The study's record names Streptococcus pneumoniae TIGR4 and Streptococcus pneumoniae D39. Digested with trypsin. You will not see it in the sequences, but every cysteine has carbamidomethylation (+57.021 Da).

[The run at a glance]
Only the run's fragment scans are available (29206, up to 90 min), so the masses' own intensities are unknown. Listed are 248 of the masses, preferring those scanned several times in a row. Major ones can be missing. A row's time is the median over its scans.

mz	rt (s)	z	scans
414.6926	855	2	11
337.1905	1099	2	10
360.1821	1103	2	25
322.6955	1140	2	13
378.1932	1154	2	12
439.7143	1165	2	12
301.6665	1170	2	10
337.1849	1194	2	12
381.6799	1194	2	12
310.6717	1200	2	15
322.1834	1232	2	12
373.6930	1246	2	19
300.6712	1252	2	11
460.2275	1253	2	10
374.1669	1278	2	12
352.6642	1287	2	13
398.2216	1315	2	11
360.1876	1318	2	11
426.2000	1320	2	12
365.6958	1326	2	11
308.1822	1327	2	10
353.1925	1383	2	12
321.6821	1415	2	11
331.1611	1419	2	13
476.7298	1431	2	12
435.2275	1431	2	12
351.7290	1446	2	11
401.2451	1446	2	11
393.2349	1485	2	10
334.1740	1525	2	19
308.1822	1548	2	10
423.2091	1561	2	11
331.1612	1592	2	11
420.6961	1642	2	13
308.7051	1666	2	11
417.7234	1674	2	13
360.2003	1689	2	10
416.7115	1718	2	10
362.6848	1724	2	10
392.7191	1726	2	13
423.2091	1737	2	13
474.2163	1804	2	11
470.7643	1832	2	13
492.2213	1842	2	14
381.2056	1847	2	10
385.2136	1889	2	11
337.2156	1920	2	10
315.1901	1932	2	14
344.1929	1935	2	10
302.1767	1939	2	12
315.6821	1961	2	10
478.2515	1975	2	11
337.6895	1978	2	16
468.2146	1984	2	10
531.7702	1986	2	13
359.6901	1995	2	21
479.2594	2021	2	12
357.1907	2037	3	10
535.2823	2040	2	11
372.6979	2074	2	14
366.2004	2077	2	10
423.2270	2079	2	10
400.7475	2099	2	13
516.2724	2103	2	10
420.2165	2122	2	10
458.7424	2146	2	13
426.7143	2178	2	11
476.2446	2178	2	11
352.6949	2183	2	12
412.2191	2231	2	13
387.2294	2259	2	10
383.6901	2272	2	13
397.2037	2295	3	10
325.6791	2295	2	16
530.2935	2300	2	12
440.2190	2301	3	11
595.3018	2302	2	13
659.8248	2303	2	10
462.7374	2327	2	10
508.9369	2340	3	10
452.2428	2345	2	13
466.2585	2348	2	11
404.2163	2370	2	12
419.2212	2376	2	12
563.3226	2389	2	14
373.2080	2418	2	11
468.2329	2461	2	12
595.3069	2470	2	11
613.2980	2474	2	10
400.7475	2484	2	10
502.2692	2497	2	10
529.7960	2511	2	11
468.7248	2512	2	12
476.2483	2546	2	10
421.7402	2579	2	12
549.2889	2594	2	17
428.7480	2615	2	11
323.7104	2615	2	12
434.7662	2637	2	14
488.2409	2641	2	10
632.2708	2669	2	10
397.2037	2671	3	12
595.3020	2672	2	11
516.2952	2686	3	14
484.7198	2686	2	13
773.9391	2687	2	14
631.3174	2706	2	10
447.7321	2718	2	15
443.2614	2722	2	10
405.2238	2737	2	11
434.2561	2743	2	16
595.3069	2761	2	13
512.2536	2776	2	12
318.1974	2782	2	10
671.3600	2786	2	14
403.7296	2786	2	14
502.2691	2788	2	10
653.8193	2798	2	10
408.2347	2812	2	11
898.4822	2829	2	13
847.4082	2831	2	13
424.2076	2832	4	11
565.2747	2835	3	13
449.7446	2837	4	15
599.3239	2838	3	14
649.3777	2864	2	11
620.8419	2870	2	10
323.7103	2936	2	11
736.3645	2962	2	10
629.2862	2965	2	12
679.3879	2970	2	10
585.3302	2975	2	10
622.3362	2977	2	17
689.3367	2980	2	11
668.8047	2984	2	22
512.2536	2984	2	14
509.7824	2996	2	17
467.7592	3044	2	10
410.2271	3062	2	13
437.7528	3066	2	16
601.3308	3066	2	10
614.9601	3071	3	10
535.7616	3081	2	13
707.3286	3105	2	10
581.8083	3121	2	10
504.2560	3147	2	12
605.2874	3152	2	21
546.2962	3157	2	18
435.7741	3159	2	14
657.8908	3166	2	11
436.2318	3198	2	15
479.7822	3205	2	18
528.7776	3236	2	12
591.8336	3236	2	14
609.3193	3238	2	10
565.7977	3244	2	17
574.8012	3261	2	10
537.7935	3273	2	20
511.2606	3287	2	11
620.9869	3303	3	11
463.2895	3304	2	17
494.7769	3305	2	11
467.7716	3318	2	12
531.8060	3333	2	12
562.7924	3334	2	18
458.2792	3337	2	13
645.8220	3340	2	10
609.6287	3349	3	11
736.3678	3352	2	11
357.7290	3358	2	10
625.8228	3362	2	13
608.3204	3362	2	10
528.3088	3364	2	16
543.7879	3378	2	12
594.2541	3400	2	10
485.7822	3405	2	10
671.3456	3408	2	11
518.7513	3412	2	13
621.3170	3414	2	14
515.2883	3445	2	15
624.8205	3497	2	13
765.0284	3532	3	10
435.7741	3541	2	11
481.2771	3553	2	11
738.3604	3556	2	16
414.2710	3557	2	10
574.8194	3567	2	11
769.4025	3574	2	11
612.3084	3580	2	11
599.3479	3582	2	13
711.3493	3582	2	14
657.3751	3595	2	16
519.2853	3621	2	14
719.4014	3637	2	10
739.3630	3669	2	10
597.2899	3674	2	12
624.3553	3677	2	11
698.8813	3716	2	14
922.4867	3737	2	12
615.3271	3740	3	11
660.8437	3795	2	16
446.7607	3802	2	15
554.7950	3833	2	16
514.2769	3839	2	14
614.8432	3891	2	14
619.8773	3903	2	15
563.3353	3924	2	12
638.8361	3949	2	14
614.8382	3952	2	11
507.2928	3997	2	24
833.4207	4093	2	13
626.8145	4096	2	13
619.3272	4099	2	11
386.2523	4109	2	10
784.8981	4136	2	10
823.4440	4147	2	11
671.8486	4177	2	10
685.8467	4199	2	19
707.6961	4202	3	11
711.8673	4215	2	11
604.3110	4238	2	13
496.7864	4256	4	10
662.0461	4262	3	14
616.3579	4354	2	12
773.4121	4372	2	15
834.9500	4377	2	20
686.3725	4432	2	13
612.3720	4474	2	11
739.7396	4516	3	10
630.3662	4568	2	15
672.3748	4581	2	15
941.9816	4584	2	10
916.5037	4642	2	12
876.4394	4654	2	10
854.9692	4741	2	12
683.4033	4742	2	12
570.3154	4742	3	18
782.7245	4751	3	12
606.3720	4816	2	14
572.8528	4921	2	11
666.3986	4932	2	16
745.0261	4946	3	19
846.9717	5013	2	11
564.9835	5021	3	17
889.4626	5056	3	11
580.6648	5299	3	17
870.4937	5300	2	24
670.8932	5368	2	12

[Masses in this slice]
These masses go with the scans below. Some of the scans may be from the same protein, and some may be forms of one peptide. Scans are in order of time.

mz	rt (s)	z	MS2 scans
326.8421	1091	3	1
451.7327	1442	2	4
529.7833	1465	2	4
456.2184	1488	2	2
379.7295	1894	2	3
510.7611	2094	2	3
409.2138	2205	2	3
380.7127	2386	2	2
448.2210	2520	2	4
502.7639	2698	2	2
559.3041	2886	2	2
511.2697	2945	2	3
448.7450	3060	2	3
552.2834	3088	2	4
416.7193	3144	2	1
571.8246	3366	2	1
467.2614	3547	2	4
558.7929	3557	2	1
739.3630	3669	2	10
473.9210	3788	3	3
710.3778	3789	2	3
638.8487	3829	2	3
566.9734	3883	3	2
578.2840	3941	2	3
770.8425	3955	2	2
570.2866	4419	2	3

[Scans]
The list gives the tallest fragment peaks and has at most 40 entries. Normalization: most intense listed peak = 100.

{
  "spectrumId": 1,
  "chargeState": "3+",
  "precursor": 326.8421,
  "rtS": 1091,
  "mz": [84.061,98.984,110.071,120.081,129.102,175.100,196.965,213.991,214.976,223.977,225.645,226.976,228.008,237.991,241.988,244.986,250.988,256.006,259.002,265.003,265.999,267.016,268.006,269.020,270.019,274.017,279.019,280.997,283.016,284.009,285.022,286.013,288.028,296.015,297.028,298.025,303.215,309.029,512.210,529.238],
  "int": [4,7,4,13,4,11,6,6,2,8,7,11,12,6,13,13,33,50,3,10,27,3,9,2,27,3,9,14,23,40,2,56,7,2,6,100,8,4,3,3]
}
Peaks accounted for: y2 +KR at 303.215; y3 2+ +F at 225.645; b4 at 529.238; b4-NH3 at 512.210; immonium F at 120.081
Top candidate: QREDFKR (75%)
Source protein: Isoleucine--tRNA ligase (ileS, Q04JB0), if the peptide is right

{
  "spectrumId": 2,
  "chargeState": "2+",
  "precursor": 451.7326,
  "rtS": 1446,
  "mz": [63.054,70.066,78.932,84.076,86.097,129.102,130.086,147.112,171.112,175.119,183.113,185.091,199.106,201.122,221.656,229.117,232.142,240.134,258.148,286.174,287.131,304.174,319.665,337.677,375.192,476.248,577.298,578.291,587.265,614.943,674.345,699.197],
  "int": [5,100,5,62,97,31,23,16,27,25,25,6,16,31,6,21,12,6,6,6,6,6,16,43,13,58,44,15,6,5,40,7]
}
Peaks accounted for: y1 +R at 175.119; y3 +AE at 375.192; y4 +T at 476.248; y5 +T at 577.298; y6 +P at 674.345; y6 2+ at 337.677; b2 +ID at 229.117; y2-NH3 at 287.131; a2 at 201.122; internal PT-CO at 171.112; internal PT at 199.106; immonium P at 70.066; immonium L/I at 86.097
Top candidate: IDPTTAER (99%)
Source protein: Isoleucine--tRNA ligase (ileS, Q04JB0)

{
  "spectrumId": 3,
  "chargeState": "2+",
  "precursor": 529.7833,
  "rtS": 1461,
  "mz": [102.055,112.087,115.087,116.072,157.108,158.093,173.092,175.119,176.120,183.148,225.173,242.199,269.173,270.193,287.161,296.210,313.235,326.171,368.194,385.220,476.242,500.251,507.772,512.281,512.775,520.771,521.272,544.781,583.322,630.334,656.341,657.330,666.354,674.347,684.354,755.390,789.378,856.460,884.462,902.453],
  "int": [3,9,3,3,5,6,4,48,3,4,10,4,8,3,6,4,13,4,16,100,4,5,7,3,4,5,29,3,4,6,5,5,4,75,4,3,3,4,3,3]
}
Relative to scan 2, this peptide measures about 156.10 Da heavier. Shared peaks include that scan's y1, y4 and y6. Moved by the same mass: scan 2's b2 to 385.220 (b3 here).
Peaks accounted for: y1 +R at 175.119; y4 +TAE at 476.242; y6 +PT at 674.347; y7 +D at 789.378; y8 +I at 902.453; b2 +RI at 270.193; b3 +D at 385.220; b5 +PT at 583.322; b7 +TA at 755.390; b8 +E at 884.462; y1-H2O at 157.108; y1-NH3 at 158.093; y6-H2O at 656.341; y6-NH3 at 657.330; b3-NH3 at 368.194; b6-H2O at 666.354; a2 at 242.199; parent-H2O 2+ at 520.771; parent-NH3 2+ at 521.272; internal TA at 173.092; internal IDP at 326.171; immonium E at 102.055; immonium R-NH3 at 112.087
Top candidate: RIDPTTAER (99%)
Source protein: Isoleucine--tRNA ligase (ileS, Q04JB0)

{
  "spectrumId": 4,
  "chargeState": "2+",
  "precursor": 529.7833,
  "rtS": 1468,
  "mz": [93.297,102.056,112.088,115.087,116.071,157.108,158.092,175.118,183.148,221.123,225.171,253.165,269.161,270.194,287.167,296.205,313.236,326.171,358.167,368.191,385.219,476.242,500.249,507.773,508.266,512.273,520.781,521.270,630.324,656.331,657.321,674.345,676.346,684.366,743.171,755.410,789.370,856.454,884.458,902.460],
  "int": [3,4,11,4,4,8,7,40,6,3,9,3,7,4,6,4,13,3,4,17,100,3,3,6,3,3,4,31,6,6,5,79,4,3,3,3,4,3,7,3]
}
Same precursor as scan 3 and at about the same time. Recurring here: that scan's b2, b3, b8, y1, y4, y6, y7 and y8.
Peaks accounted for: y1 +R at 175.118; y4 +TAE at 476.242; y6 +PT at 674.345; y7 +D at 789.370; y8 +I at 902.460; b2 +RI at 270.194; b3 +D at 385.219; b6 +PTT at 684.366; b7 +A at 755.410; b8 +E at 884.458; y1-H2O at 157.108; y1-NH3 at 158.092; y3-NH3 at 358.167; y6-H2O at 656.331; y6-NH3 at 657.321; b2-NH3 at 253.165; b3-NH3 at 368.191; a8 at 856.454; parent-H2O 2+ at 520.781; parent-NH3 2+ at 521.270; internal IDP at 326.171; immonium E at 102.056; immonium R-NH3 at 112.088
Top candidate: RIDPTTAER (99%)
Source protein: Isoleucine--tRNA ligase (ileS, Q04JB0)

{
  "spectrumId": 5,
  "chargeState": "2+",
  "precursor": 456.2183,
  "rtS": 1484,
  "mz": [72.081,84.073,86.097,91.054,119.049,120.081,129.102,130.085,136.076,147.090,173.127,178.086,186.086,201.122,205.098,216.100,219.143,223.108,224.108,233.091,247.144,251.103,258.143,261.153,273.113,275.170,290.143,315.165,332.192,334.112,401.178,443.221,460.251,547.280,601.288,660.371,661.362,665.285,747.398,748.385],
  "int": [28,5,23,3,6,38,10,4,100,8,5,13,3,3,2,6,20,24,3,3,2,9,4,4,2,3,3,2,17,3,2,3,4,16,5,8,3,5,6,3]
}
Peaks accounted for: y2 +NK at 261.153; y3 +A at 332.192; y6 +GEM(+15.99) at 665.285; b2 +VF at 247.144; y1-H2O at 129.102; y1-NH3 at 130.085; y3-NH3 at 315.165; immonium V at 72.081; immonium F at 120.081
Top candidate: VFGEM(+15.99)ANK (90%)
Source protein: Isoleucine--tRNA ligase (ileS, Q04JB0)
Probable co-eluting peptide: YSISQGQK (2+, m/z 455.74): b2 at 251.103; y2 at 275.170; y4 at 460.251; y5 at 547.280; y6 at 660.371; y7 at 747.398

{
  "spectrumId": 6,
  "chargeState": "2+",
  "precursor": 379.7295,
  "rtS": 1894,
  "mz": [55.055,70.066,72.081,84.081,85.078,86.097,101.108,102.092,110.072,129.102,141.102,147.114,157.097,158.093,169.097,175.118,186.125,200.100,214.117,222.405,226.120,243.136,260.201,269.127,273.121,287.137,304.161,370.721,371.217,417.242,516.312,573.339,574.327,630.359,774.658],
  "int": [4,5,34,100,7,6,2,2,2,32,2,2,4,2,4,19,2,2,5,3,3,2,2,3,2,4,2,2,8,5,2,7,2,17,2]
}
Peaks accounted for: y1 +R at 175.118; y2 +E at 304.161; y3 +L at 417.242; y4 +V at 516.312; y5 +G at 573.339; y6 +G at 630.359; b2 +KG at 186.125; y1-NH3 at 158.093; y2-NH3 at 287.137; b2-NH3 at 169.097; b3-NH3 at 226.120; a1 at 101.108; parent-H2O 2+ at 370.721; parent-NH3 2+ at 371.217; internal GGV at 214.117; immonium V at 72.081; immonium K-NH3 at 84.081; immonium L/I at 86.097
Top candidate: KGGVLER (99%)
Source protein: Riboflavin biosynthesis protein RibBA (ribAB, A0A0H2UN41)

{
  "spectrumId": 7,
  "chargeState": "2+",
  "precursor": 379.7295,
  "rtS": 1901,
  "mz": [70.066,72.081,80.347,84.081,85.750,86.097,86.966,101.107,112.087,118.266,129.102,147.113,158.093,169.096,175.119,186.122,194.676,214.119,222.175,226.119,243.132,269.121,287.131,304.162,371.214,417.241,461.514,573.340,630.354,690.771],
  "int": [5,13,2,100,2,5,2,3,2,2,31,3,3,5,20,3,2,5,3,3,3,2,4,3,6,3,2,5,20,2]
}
The same precursor as scan 6 and at about the same time. The peaks in common include that scan's b2, y1, y2, y3, y5 and y6.
Peaks accounted for: y1 +R at 175.119; y2 +E at 304.162; y3 +L at 417.241; y5 +GV at 573.340; y6 +G at 630.354; b2 +KG at 186.122; y1-NH3 at 158.093; y2-NH3 at 287.131; b2-NH3 at 169.096; b3-NH3 at 226.119; a1 at 101.107; parent-NH3 2+ at 371.214; internal GGV at 214.119; immonium V at 72.081; immonium K-NH3 at 84.081; immonium L/I at 86.097; immonium R-NH3 at 112.087
Top candidate: KGGVLER (99%)
Source protein: Riboflavin biosynthesis protein RibBA (ribAB, A0A0H2UN41)

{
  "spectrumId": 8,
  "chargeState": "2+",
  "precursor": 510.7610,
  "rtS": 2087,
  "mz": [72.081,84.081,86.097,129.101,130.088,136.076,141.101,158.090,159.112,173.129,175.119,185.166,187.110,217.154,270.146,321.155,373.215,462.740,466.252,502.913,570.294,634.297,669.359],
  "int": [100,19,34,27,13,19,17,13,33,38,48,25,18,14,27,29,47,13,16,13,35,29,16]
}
Peaks accounted for: y1 +R at 175.119; y3 +PT at 373.215; y5 +NM(+15.99) at 634.297; b2 +VS at 187.110; y1-NH3 at 158.090; b3-H2O at 270.146; a2 at 159.112; immonium V at 72.081
Top candidate: VSTVNM(+15.99)PTR (99%)
Source protein: Riboflavin biosynthesis protein RibBA (ribAB, A0A0H2UN41)

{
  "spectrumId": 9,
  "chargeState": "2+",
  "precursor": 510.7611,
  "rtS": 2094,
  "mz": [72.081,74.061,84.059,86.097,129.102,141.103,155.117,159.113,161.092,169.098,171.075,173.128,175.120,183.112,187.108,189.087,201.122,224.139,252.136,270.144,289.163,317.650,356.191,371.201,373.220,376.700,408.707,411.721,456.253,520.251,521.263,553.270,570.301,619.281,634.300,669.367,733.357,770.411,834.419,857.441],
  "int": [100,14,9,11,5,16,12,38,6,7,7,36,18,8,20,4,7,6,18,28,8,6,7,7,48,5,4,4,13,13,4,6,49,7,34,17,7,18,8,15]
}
The same precursor as scan 8 and at about the same time. Shared peaks include that scan's b2, y1, y3 and y5.
Peaks accounted for: y1 +R at 175.120; y3 +PT at 373.220; y4 +M(+15.99) at 520.251; y5 +N at 634.300; y5 2+ at 317.650; y6 +V at 733.357; y7 +T at 834.419; b2 +VS at 187.108; y3-NH3 at 356.191; y5-CH4SO at 570.301; y6-CH4SO at 669.367; y7-H2O 2+ at 408.707; b2-H2O at 169.098; b3-H2O at 270.144; a2 at 159.113; internal ST-CO at 161.092; internal ST-H2O at 171.075; internal TV-CO at 173.128; internal TV-H2O at 183.112; internal ST at 189.087; internal TV at 201.122; immonium V at 72.081; immonium T at 74.061
Top candidate: VSTVNM(+15.99)PTR (99%)
Source protein: Riboflavin biosynthesis protein RibBA (ribAB, A0A0H2UN41)

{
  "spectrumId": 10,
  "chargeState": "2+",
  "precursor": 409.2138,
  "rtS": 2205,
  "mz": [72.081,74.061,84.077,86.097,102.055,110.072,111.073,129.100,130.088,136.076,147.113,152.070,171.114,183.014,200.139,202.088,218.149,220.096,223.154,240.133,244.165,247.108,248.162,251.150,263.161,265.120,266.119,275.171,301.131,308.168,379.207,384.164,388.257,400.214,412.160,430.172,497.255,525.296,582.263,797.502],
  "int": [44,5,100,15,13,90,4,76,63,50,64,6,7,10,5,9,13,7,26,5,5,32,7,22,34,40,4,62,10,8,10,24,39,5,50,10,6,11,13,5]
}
Peaks accounted for: y1 +K at 147.113; y2 +A at 218.149; y3 +G at 275.171; y4 +I at 388.257; y5 2+ +H at 263.161; b3 +EYH at 430.172; y1-NH3 at 130.088; y2-H2O at 200.139; b3-H2O at 412.160; b5-H2O at 582.263; a1 at 102.055; a2 at 265.120; internal IG at 171.114; internal HI-CO at 223.154; internal HI at 251.150; internal YH at 301.131; internal HIGA at 379.207; immonium L/I at 86.097; immonium H at 110.072; immonium Y at 136.076
Top candidate: EYHIGAK (99%)
Source protein: Riboflavin biosynthesis protein RibBA (ribAB, A0A0H2UN41)

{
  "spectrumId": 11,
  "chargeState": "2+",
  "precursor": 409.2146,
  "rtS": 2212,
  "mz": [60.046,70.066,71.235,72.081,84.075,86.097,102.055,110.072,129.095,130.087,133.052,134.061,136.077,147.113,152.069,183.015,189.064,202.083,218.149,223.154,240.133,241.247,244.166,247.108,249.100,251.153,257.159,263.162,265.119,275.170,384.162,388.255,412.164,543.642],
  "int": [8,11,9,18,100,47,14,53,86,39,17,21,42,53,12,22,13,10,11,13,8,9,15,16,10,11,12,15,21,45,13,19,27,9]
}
Same precursor as scan 10 and at about the same time. Shared peaks include scan 10's y1, y2, y3, y4 and y5 2+.
Peaks accounted for: y1 +K at 147.113; y2 +A at 218.149; y3 +G at 275.170; y4 +I at 388.255; y5 2+ +H at 263.162; y1-NH3 at 130.087; y3-H2O at 257.159; b3-H2O at 412.164; a1 at 102.055; a2 at 265.119; immonium L/I at 86.097; immonium H at 110.072; immonium Y at 136.077
Top candidate: EYHIGAK (98%)
Source protein: Riboflavin biosynthesis protein RibBA (ribAB, A0A0H2UN41)

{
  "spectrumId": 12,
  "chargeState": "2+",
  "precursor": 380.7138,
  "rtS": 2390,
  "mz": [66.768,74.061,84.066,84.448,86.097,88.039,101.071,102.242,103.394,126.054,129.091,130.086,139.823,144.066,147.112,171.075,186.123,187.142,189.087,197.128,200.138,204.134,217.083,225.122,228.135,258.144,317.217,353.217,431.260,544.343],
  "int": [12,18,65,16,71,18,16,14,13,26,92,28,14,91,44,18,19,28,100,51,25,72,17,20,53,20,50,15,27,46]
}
Peaks accounted for: y1 +K at 147.112; y2 +G at 204.134; y3 +L at 317.217; y4 +N at 431.260; y5 +L at 544.343; b2 +DT at 217.083; y1-NH3 at 130.086; y2-H2O at 186.123; a1 at 88.039; a2 at 189.087; internal LN-CO at 200.138; internal LN at 228.135; immonium T at 74.061; immonium L/I at 86.097
Top candidate: DTLNLGK (99%)
Source protein: Isoleucine--tRNA ligase (ileS, Q04JB0)

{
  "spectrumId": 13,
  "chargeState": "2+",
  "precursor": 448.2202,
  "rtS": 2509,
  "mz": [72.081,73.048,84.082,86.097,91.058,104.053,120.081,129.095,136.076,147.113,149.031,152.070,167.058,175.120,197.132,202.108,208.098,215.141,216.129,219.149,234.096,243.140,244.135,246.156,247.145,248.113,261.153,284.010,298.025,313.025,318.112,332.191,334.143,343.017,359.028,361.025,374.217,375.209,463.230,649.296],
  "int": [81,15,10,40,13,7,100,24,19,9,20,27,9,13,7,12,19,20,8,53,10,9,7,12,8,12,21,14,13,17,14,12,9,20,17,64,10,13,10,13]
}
Relative to scan 5, the neutral mass is about 16.00 Da lighter. The peaks in common include scan 5's b2, y2 and y3. Shifted by that mass: that scan's y6 to 649.296.
Peaks accounted for: y1 +K at 147.113; y2 +N at 261.153; y3 +A at 332.191; y4 +M at 463.230; y6 +GE at 649.296; b2 +VF at 247.145; a2 at 219.149; internal GEM at 318.112; immonium V at 72.081; immonium K-NH3 at 84.082; immonium M at 104.053; immonium F at 120.081
Top candidate: VFGEMANK (99%)
Source protein: Isoleucine--tRNA ligase (ileS, Q04JB0)

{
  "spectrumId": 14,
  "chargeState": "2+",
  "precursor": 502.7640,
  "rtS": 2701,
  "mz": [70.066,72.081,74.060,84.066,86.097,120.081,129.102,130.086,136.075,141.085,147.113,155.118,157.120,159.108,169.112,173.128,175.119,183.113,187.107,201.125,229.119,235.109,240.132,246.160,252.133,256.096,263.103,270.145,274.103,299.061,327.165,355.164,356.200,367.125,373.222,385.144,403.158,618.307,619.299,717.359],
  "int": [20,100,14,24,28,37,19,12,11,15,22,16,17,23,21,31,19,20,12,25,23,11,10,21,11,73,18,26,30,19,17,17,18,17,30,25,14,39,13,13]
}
Relative to scan 8, the neutral mass is about 15.99 Da lighter. Recurring here: that scan's b2, y1 and y3. Shifted by that mass: that scan's y5 to 618.307.
Peaks accounted for: y1 +R at 175.119; y3 +PT at 373.222; y5 +NM at 618.307; y6 +V at 717.359; b2 +VS at 187.107; b3-H2O at 270.145; immonium P at 70.066; immonium V at 72.081; immonium T at 74.060
Top candidate: VSTVNMPTR (99%)
Source protein: Riboflavin biosynthesis protein RibBA (ribAB, A0A0H2UN41)

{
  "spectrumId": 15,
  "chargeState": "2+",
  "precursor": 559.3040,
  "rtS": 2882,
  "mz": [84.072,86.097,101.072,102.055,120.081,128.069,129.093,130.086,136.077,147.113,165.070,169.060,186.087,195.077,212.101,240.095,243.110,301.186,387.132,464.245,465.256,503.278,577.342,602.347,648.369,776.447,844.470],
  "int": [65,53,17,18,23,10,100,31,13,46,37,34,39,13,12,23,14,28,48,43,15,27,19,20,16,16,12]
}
Peaks accounted for: y1 +K at 147.113; y3 +GP at 301.186; y4 +Y at 464.245; y5 +I at 577.342; y6 +A at 648.369; b2 +GQ at 186.087; b3 +G at 243.110; y1-NH3 at 130.086; b2-NH3 at 169.060; immonium L/I at 86.097; immonium Y at 136.077
Top candidate: GQGVQAIYGPK (99%)
Source protein: PTS system glucose-specific EIICBA component (exp5, P35595)

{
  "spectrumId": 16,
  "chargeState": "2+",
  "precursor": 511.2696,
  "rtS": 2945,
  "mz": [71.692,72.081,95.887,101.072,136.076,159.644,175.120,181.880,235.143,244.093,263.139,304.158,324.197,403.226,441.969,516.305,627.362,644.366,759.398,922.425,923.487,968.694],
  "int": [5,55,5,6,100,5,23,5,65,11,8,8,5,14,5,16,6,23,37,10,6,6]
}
Peaks accounted for: y1 +R at 175.120; y2 +E at 304.158; y3 +V at 403.226; y4 +L at 516.305; y5 +Q at 644.366; y6 +D at 759.398; b2 +VY at 263.139; a2 at 235.143; immonium V at 72.081; immonium Q at 101.072; immonium Y at 136.076
Top candidate: VYDQLVER (99%)
Source protein: Riboflavin biosynthesis protein RibBA (ribAB, A0A0H2UN41)

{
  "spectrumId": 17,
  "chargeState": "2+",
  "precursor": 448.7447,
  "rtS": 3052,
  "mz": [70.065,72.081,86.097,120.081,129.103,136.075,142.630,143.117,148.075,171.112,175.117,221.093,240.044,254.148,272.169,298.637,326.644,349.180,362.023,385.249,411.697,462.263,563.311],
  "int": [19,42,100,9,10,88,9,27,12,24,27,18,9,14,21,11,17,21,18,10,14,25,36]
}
Peaks accounted for: y1 +R at 175.117; y3 +SS at 349.180; y4 +I at 462.263; y5 +T at 563.311; b2 +YG at 221.093; internal GI-CO at 143.117; internal GI at 171.112; immonium L/I at 86.097; immonium Y at 136.075
Top candidate: YGITISSR (99%)
Source protein: Riboflavin biosynthesis protein RibBA (ribAB, A0A0H2UN41)

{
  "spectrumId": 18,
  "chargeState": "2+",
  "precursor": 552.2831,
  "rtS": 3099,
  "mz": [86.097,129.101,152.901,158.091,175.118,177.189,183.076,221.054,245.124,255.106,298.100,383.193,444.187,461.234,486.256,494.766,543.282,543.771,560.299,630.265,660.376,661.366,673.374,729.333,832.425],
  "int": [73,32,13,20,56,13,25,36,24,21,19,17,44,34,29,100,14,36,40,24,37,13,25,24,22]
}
Peaks accounted for: y1 +R at 175.118; y5 at 660.376; y7 +GD at 832.425; y8 2+ +R at 494.766; b4 at 444.187; b5 +W at 630.265; b6 +V at 729.333; y1-NH3 at 158.091; y2-NH3 at 245.124; y8-NH3 2+ at 486.256; b2-NH3 at 255.106; parent-H2O 2+ at 543.282; parent-NH3 2+ at 543.771; immonium L/I at 86.097
Top candidate: DRGDWVISR (99%)
Source protein: Isoleucine--tRNA ligase (ileS, Q04JB0)

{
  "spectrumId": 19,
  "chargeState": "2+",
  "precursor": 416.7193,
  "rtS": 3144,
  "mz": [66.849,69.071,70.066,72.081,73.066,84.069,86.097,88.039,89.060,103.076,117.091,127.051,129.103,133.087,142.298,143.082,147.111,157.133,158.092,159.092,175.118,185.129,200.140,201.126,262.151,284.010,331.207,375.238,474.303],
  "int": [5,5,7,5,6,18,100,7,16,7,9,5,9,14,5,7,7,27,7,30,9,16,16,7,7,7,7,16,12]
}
Peaks accounted for: y1 +R at 175.118; y2 +S at 262.151; y3 +I at 375.238; y4 +V at 474.303; y1-NH3 at 158.092; immonium V at 72.081; immonium L/I at 86.097; immonium D at 88.039; immonium W at 159.092
Top candidate: GDWVISR (95%)
Source protein: Isoleucine--tRNA ligase (ileS, Q04JB0)

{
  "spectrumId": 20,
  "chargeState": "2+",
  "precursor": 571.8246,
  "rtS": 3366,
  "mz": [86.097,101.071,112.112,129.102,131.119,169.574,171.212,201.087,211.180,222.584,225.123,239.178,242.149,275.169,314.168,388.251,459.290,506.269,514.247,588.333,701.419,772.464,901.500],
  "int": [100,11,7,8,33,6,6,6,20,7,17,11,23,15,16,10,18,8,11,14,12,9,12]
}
Peaks accounted for: y2 +QK at 275.169; y3 +L at 388.251; y4 +A at 459.290; y5 +E at 588.333; y6 +L at 701.419; y7 +A at 772.464; y8 +E at 901.500; b2 +IQ at 242.149; y1-H2O at 129.102; y9-H2O 2+ at 506.269; b2-NH3 at 225.123; internal EA at 201.087; internal EAL at 314.168; immonium L/I at 86.097; immonium Q at 101.071
Top candidate: IQEALEALQK (99%)
Source protein: Riboflavin biosynthesis protein RibBA (ribAB, A0A0H2UN41)

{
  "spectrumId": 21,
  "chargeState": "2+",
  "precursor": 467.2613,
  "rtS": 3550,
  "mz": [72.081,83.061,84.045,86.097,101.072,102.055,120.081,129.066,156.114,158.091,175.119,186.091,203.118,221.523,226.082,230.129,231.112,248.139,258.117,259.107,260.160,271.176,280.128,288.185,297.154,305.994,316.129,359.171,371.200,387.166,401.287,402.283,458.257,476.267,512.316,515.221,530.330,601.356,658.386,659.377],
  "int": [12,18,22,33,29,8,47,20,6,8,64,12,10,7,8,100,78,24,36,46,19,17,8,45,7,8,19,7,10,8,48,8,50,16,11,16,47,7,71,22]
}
Peaks accounted for: y1 +R at 175.119; y3 +IL at 401.287; y4 +E at 530.330; y6 +GA at 658.386; y1-NH3 at 158.091; y2-NH3 at 271.176; y4-H2O at 512.316; b2-NH3 at 259.107; b3-NH3 at 316.129; b4-NH3 at 387.166; b5-H2O at 515.221; a1 at 101.072; a2 at 248.139; parent-H2O 2+ at 458.257; internal GA at 129.066; immonium E-H2O at 84.045; immonium L/I at 86.097; immonium E at 102.055; immonium F at 120.081
Top candidate: QFGAEILR (99%)
Source protein: Isoleucine--tRNA ligase (ileS, Q04JB0)

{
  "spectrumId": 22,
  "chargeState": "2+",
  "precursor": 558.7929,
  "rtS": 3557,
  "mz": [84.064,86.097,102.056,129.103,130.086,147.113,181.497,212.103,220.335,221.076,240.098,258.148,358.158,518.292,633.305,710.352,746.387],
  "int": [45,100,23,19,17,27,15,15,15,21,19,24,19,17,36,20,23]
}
Peaks accounted for: y1 +K at 147.113; y4 +EIE at 518.292; y5 +D at 633.305; y6 +L at 746.387; y1-H2O at 129.103; y1-NH3 at 130.086; y2-H2O at 258.148; b2-H2O at 240.098; immonium L/I at 86.097; immonium E at 102.056
Top candidate: QEILDEIEK (99%)
Source protein: Isoleucine--tRNA ligase (ileS, Q04JB0)

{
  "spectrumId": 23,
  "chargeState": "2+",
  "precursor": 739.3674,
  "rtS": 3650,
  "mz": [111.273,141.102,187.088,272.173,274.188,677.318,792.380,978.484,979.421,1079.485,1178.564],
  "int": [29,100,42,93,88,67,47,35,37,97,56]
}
Peaks accounted for: y2 +VR at 274.188; y6 at 677.318; y10 at 1079.485; y11 +V at 1178.564; a2 at 272.173
Top candidate: LWVTSVDSSNDVR (90%)
Source protein: Isoleucine--tRNA ligase (ileS, Q04JB0)

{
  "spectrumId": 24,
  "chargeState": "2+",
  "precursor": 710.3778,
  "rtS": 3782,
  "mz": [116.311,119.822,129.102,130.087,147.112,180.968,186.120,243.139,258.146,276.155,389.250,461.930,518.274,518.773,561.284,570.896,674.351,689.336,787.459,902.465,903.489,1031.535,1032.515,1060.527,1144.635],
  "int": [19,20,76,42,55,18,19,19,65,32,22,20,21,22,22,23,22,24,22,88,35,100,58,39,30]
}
Peaks accounted for: y1 +K at 147.112; y2 +E at 276.155; y4 +EI at 518.274; b4 at 561.284; b5 +I at 674.351; b6 +L at 787.459; b7 +D at 902.465; b8 +E at 1031.535; y1-H2O at 129.102; y1-NH3 at 130.087; y2-H2O at 258.146
Top candidate: FRQEILDEIEK (99%)
Source protein: Isoleucine--tRNA ligase (ileS, Q04JB0)

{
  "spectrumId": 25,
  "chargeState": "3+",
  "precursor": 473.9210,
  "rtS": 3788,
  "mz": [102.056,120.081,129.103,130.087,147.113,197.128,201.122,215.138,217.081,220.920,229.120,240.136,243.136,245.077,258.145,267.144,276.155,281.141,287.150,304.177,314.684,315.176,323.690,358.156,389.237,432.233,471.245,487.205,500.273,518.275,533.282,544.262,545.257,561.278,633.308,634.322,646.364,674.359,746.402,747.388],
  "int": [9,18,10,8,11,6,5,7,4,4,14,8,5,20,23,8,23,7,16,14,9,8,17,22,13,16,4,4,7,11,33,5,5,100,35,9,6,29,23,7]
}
Same neutral mass as scan 24, at another charge and at about the same time. The peaks in common include scan 24's b4, b5, y1, y2 and y4.
Peaks accounted for: y1 +K at 147.113; y2 +E at 276.155; y3 +I at 389.237; y4 +E at 518.275; y5 +D at 633.308; y6 +L at 746.402; b2 +FR at 304.177; b3 +Q at 432.233; b4 +E at 561.278; b4 2+ at 281.141; b5 +I at 674.359; y1-H2O at 129.103; y1-NH3 at 130.087; y2-H2O at 258.145; y4-H2O at 500.273; b2-NH3 at 287.150; b4-NH3 at 544.262; a4 at 533.282; a5 at 646.364; internal LD-CO at 201.122; internal DE-CO at 217.081; internal LD at 229.120; internal DE at 245.077; internal EILD at 471.245; internal DEIE at 487.205; immonium E at 102.056; immonium F at 120.081
Top candidate: FRQEILDEIEK (99%)
Source protein: Isoleucine--tRNA ligase (ileS, Q04JB0)

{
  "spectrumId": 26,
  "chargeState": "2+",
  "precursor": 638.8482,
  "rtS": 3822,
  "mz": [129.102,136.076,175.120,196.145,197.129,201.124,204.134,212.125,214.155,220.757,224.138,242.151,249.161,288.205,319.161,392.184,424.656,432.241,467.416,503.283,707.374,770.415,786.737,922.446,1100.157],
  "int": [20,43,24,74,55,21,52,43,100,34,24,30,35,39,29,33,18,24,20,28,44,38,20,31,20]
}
Peaks accounted for: y2 +GK at 204.134; y3 +D at 319.161; y4 +L at 432.241; y5 +A at 503.283; y7 +GF at 707.374; y9 +SQ at 922.446; b2 +QI at 242.151; y1-H2O at 129.102; b2-H2O at 224.138; a2 at 214.155; internal LS at 201.124
Top candidate: QILSQGFALDGK (99%)
Source protein: Isoleucine--tRNA ligase (ileS, Q04JB0)

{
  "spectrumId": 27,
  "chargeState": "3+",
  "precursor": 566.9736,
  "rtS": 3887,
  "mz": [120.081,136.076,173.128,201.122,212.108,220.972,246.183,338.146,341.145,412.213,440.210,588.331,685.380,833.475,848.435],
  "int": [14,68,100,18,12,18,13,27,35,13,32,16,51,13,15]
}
Peaks accounted for: y2 +VK at 246.183; y3 2+ +V at 173.128; y5 +NE at 588.331; y6 +P at 685.380; y7 +Y at 848.435; b2 +SL at 201.122; internal EAH at 338.146; internal PNE at 341.145; internal PNEV at 440.210; immonium Y at 136.076
Top candidate: SLEAHLTVYPNEVVK (90%)
Source protein: Isoleucine--tRNA ligase (ileS, Q04JB0)

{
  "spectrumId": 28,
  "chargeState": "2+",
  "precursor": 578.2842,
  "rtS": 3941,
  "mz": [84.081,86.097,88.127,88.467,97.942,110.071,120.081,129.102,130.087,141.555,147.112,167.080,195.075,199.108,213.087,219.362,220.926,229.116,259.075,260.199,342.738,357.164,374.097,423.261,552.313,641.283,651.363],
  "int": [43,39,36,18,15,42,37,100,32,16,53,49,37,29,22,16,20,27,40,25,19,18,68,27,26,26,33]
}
Peaks accounted for: y1 +K at 147.112; y2 +L at 260.199; y3 +Y at 423.261; y4 +E at 552.313; y5 +V at 651.363; y1-H2O at 129.102; y1-NH3 at 130.087; b2-CH4SO at 213.087; b2-H2O at 259.075; b3-H2O at 374.097; immonium K-NH3 at 84.081; immonium L/I at 86.097
Top candidate: EM(+15.99)DLVEYLK (99%)
Source protein: Isoleucine--tRNA ligase (ileS, Q04JB0)

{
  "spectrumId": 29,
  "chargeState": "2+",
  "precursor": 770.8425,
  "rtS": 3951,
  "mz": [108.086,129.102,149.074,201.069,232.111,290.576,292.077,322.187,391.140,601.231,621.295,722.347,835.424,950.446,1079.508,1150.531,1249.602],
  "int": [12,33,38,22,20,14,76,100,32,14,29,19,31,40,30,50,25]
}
Peaks accounted for: y2 +FR at 322.187; y5 +PSD at 621.295; y6 +T at 722.347; y7 +I at 835.424; y8 +D at 950.446; y9 +E at 1079.508; y10 +A at 1150.531; y11 +V at 1249.602; b2 +MC at 292.077; b3 +V at 391.140
Top candidate: MCVAEDITPSDFR (99%)
Source protein: Riboflavin biosynthesis protein RibBA (ribAB, A0A0H2UN41)

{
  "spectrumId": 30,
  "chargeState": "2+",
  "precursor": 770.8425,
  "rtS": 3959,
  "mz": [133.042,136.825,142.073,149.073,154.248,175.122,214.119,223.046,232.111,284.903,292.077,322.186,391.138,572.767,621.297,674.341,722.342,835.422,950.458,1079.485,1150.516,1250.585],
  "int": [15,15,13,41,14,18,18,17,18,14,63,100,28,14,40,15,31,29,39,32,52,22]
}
Same precursor as scan 29 and at about the same time. Recurring here: scan 29's b2, y2, y5, y6, y7, y8, y9 and y10.
Peaks accounted for: y1 +R at 175.122; y2 +F at 322.186; y5 +PSD at 621.297; y6 +T at 722.342; y7 +I at 835.422; y8 +D at 950.458; y9 +E at 1079.485; y10 +A at 1150.516; b2 +MC at 292.077; immonium C(cam) at 133.042
Top candidate: MCVAEDITPSDFR (99%)
Source protein: Riboflavin biosynthesis protein RibBA (ribAB, A0A0H2UN41)

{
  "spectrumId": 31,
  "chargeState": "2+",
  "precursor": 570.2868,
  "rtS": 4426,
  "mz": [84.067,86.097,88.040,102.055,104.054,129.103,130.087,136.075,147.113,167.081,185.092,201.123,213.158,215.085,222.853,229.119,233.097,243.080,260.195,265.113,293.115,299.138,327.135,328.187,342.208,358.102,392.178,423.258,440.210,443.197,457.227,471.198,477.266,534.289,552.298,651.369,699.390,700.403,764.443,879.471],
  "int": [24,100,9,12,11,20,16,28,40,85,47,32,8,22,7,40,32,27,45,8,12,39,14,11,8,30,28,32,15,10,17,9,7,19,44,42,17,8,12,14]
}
Relative to scan 28, this peptide measures about 15.99 Da lighter. Shared peaks include scan 28's y1, y2, y3 and y5.
Peaks accounted for: y1 +K at 147.113; y2 +L at 260.195; y3 +Y at 423.258; y4 +E at 552.298; y5 +V at 651.369; y6 +L at 764.443; y7 +D at 879.471; y1-H2O at 129.103; y1-NH3 at 130.087; y4-H2O at 534.289; b2-H2O at 243.080; b3-H2O at 358.102; a1 at 102.055; a2 at 233.097; internal DL-CO at 201.123; internal LV at 213.158; internal DL at 229.119; internal DLV at 328.187; internal VEY at 392.178; internal DLVE at 457.227; immonium L/I at 86.097; immonium M at 104.054; immonium Y at 136.075
Top candidate: EMDLVEYLK (99%)
Source protein: Isoleucine--tRNA ligase (ileS, Q04JB0)

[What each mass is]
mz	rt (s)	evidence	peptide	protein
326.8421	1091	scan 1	QREDFKR (uncertain)	ileS, if the peptide is right
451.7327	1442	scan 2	IDPTTAER	ileS
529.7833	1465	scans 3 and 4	RIDPTTAER	ileS
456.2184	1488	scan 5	VFGEM(+15.99)ANK	ileS
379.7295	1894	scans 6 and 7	KGGVLER	ribAB
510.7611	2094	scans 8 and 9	VSTVNM(+15.99)PTR	ribAB
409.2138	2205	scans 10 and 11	EYHIGAK	ribAB
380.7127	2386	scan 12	DTLNLGK	ileS
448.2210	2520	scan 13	VFGEMANK	ileS
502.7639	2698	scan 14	VSTVNMPTR	ribAB
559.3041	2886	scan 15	GQGVQAIYGPK	exp5
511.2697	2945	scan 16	VYDQLVER	ribAB
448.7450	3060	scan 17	YGITISSR	ribAB
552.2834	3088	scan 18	DRGDWVISR	ileS
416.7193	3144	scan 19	GDWVISR	ileS
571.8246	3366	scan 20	IQEALEALQK	ribAB
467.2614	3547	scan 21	QFGAEILR	ileS
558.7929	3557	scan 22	QEILDEIEK	ileS
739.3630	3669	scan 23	LWVTSVDSSNDVR	ileS
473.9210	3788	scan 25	FRQEILDEIEK	ileS
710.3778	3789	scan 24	FRQEILDEIEK	ileS
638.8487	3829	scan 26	QILSQGFALDGK	ileS
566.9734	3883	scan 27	SLEAHLTVYPNEVVK	ileS
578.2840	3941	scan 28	EM(+15.99)DLVEYLK	ileS
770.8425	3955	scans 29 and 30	MCVAEDITPSDFR	ribAB
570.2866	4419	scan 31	EMDLVEYLK	ileS

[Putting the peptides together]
- Scans 2, 3, 4, 5, 12, 13, 18, 19, 21, 22, 23, 24, 25, 26, 27, 28 and 31: 13 peptides of Isoleucine--tRNA ligase (ileS, Q04JB0). These scans cover residues 5-11, 114-122, 166-173, 419-429, 447-455, 581-592, 612-632, 826-840 and 893-901 of its 930 residues. Scan 1 may belong here too.
- Scans 6, 7, 8, 9, 10, 11, 14, 16, 17, 20, 29 and 30: 7 peptides of Riboflavin biosynthesis protein RibBA (ribAB, A0A0H2UN41). These scans cover residues 6-15, 109-121, 133-139, 200-216, 331-337 and 363-370 of its 401 residues.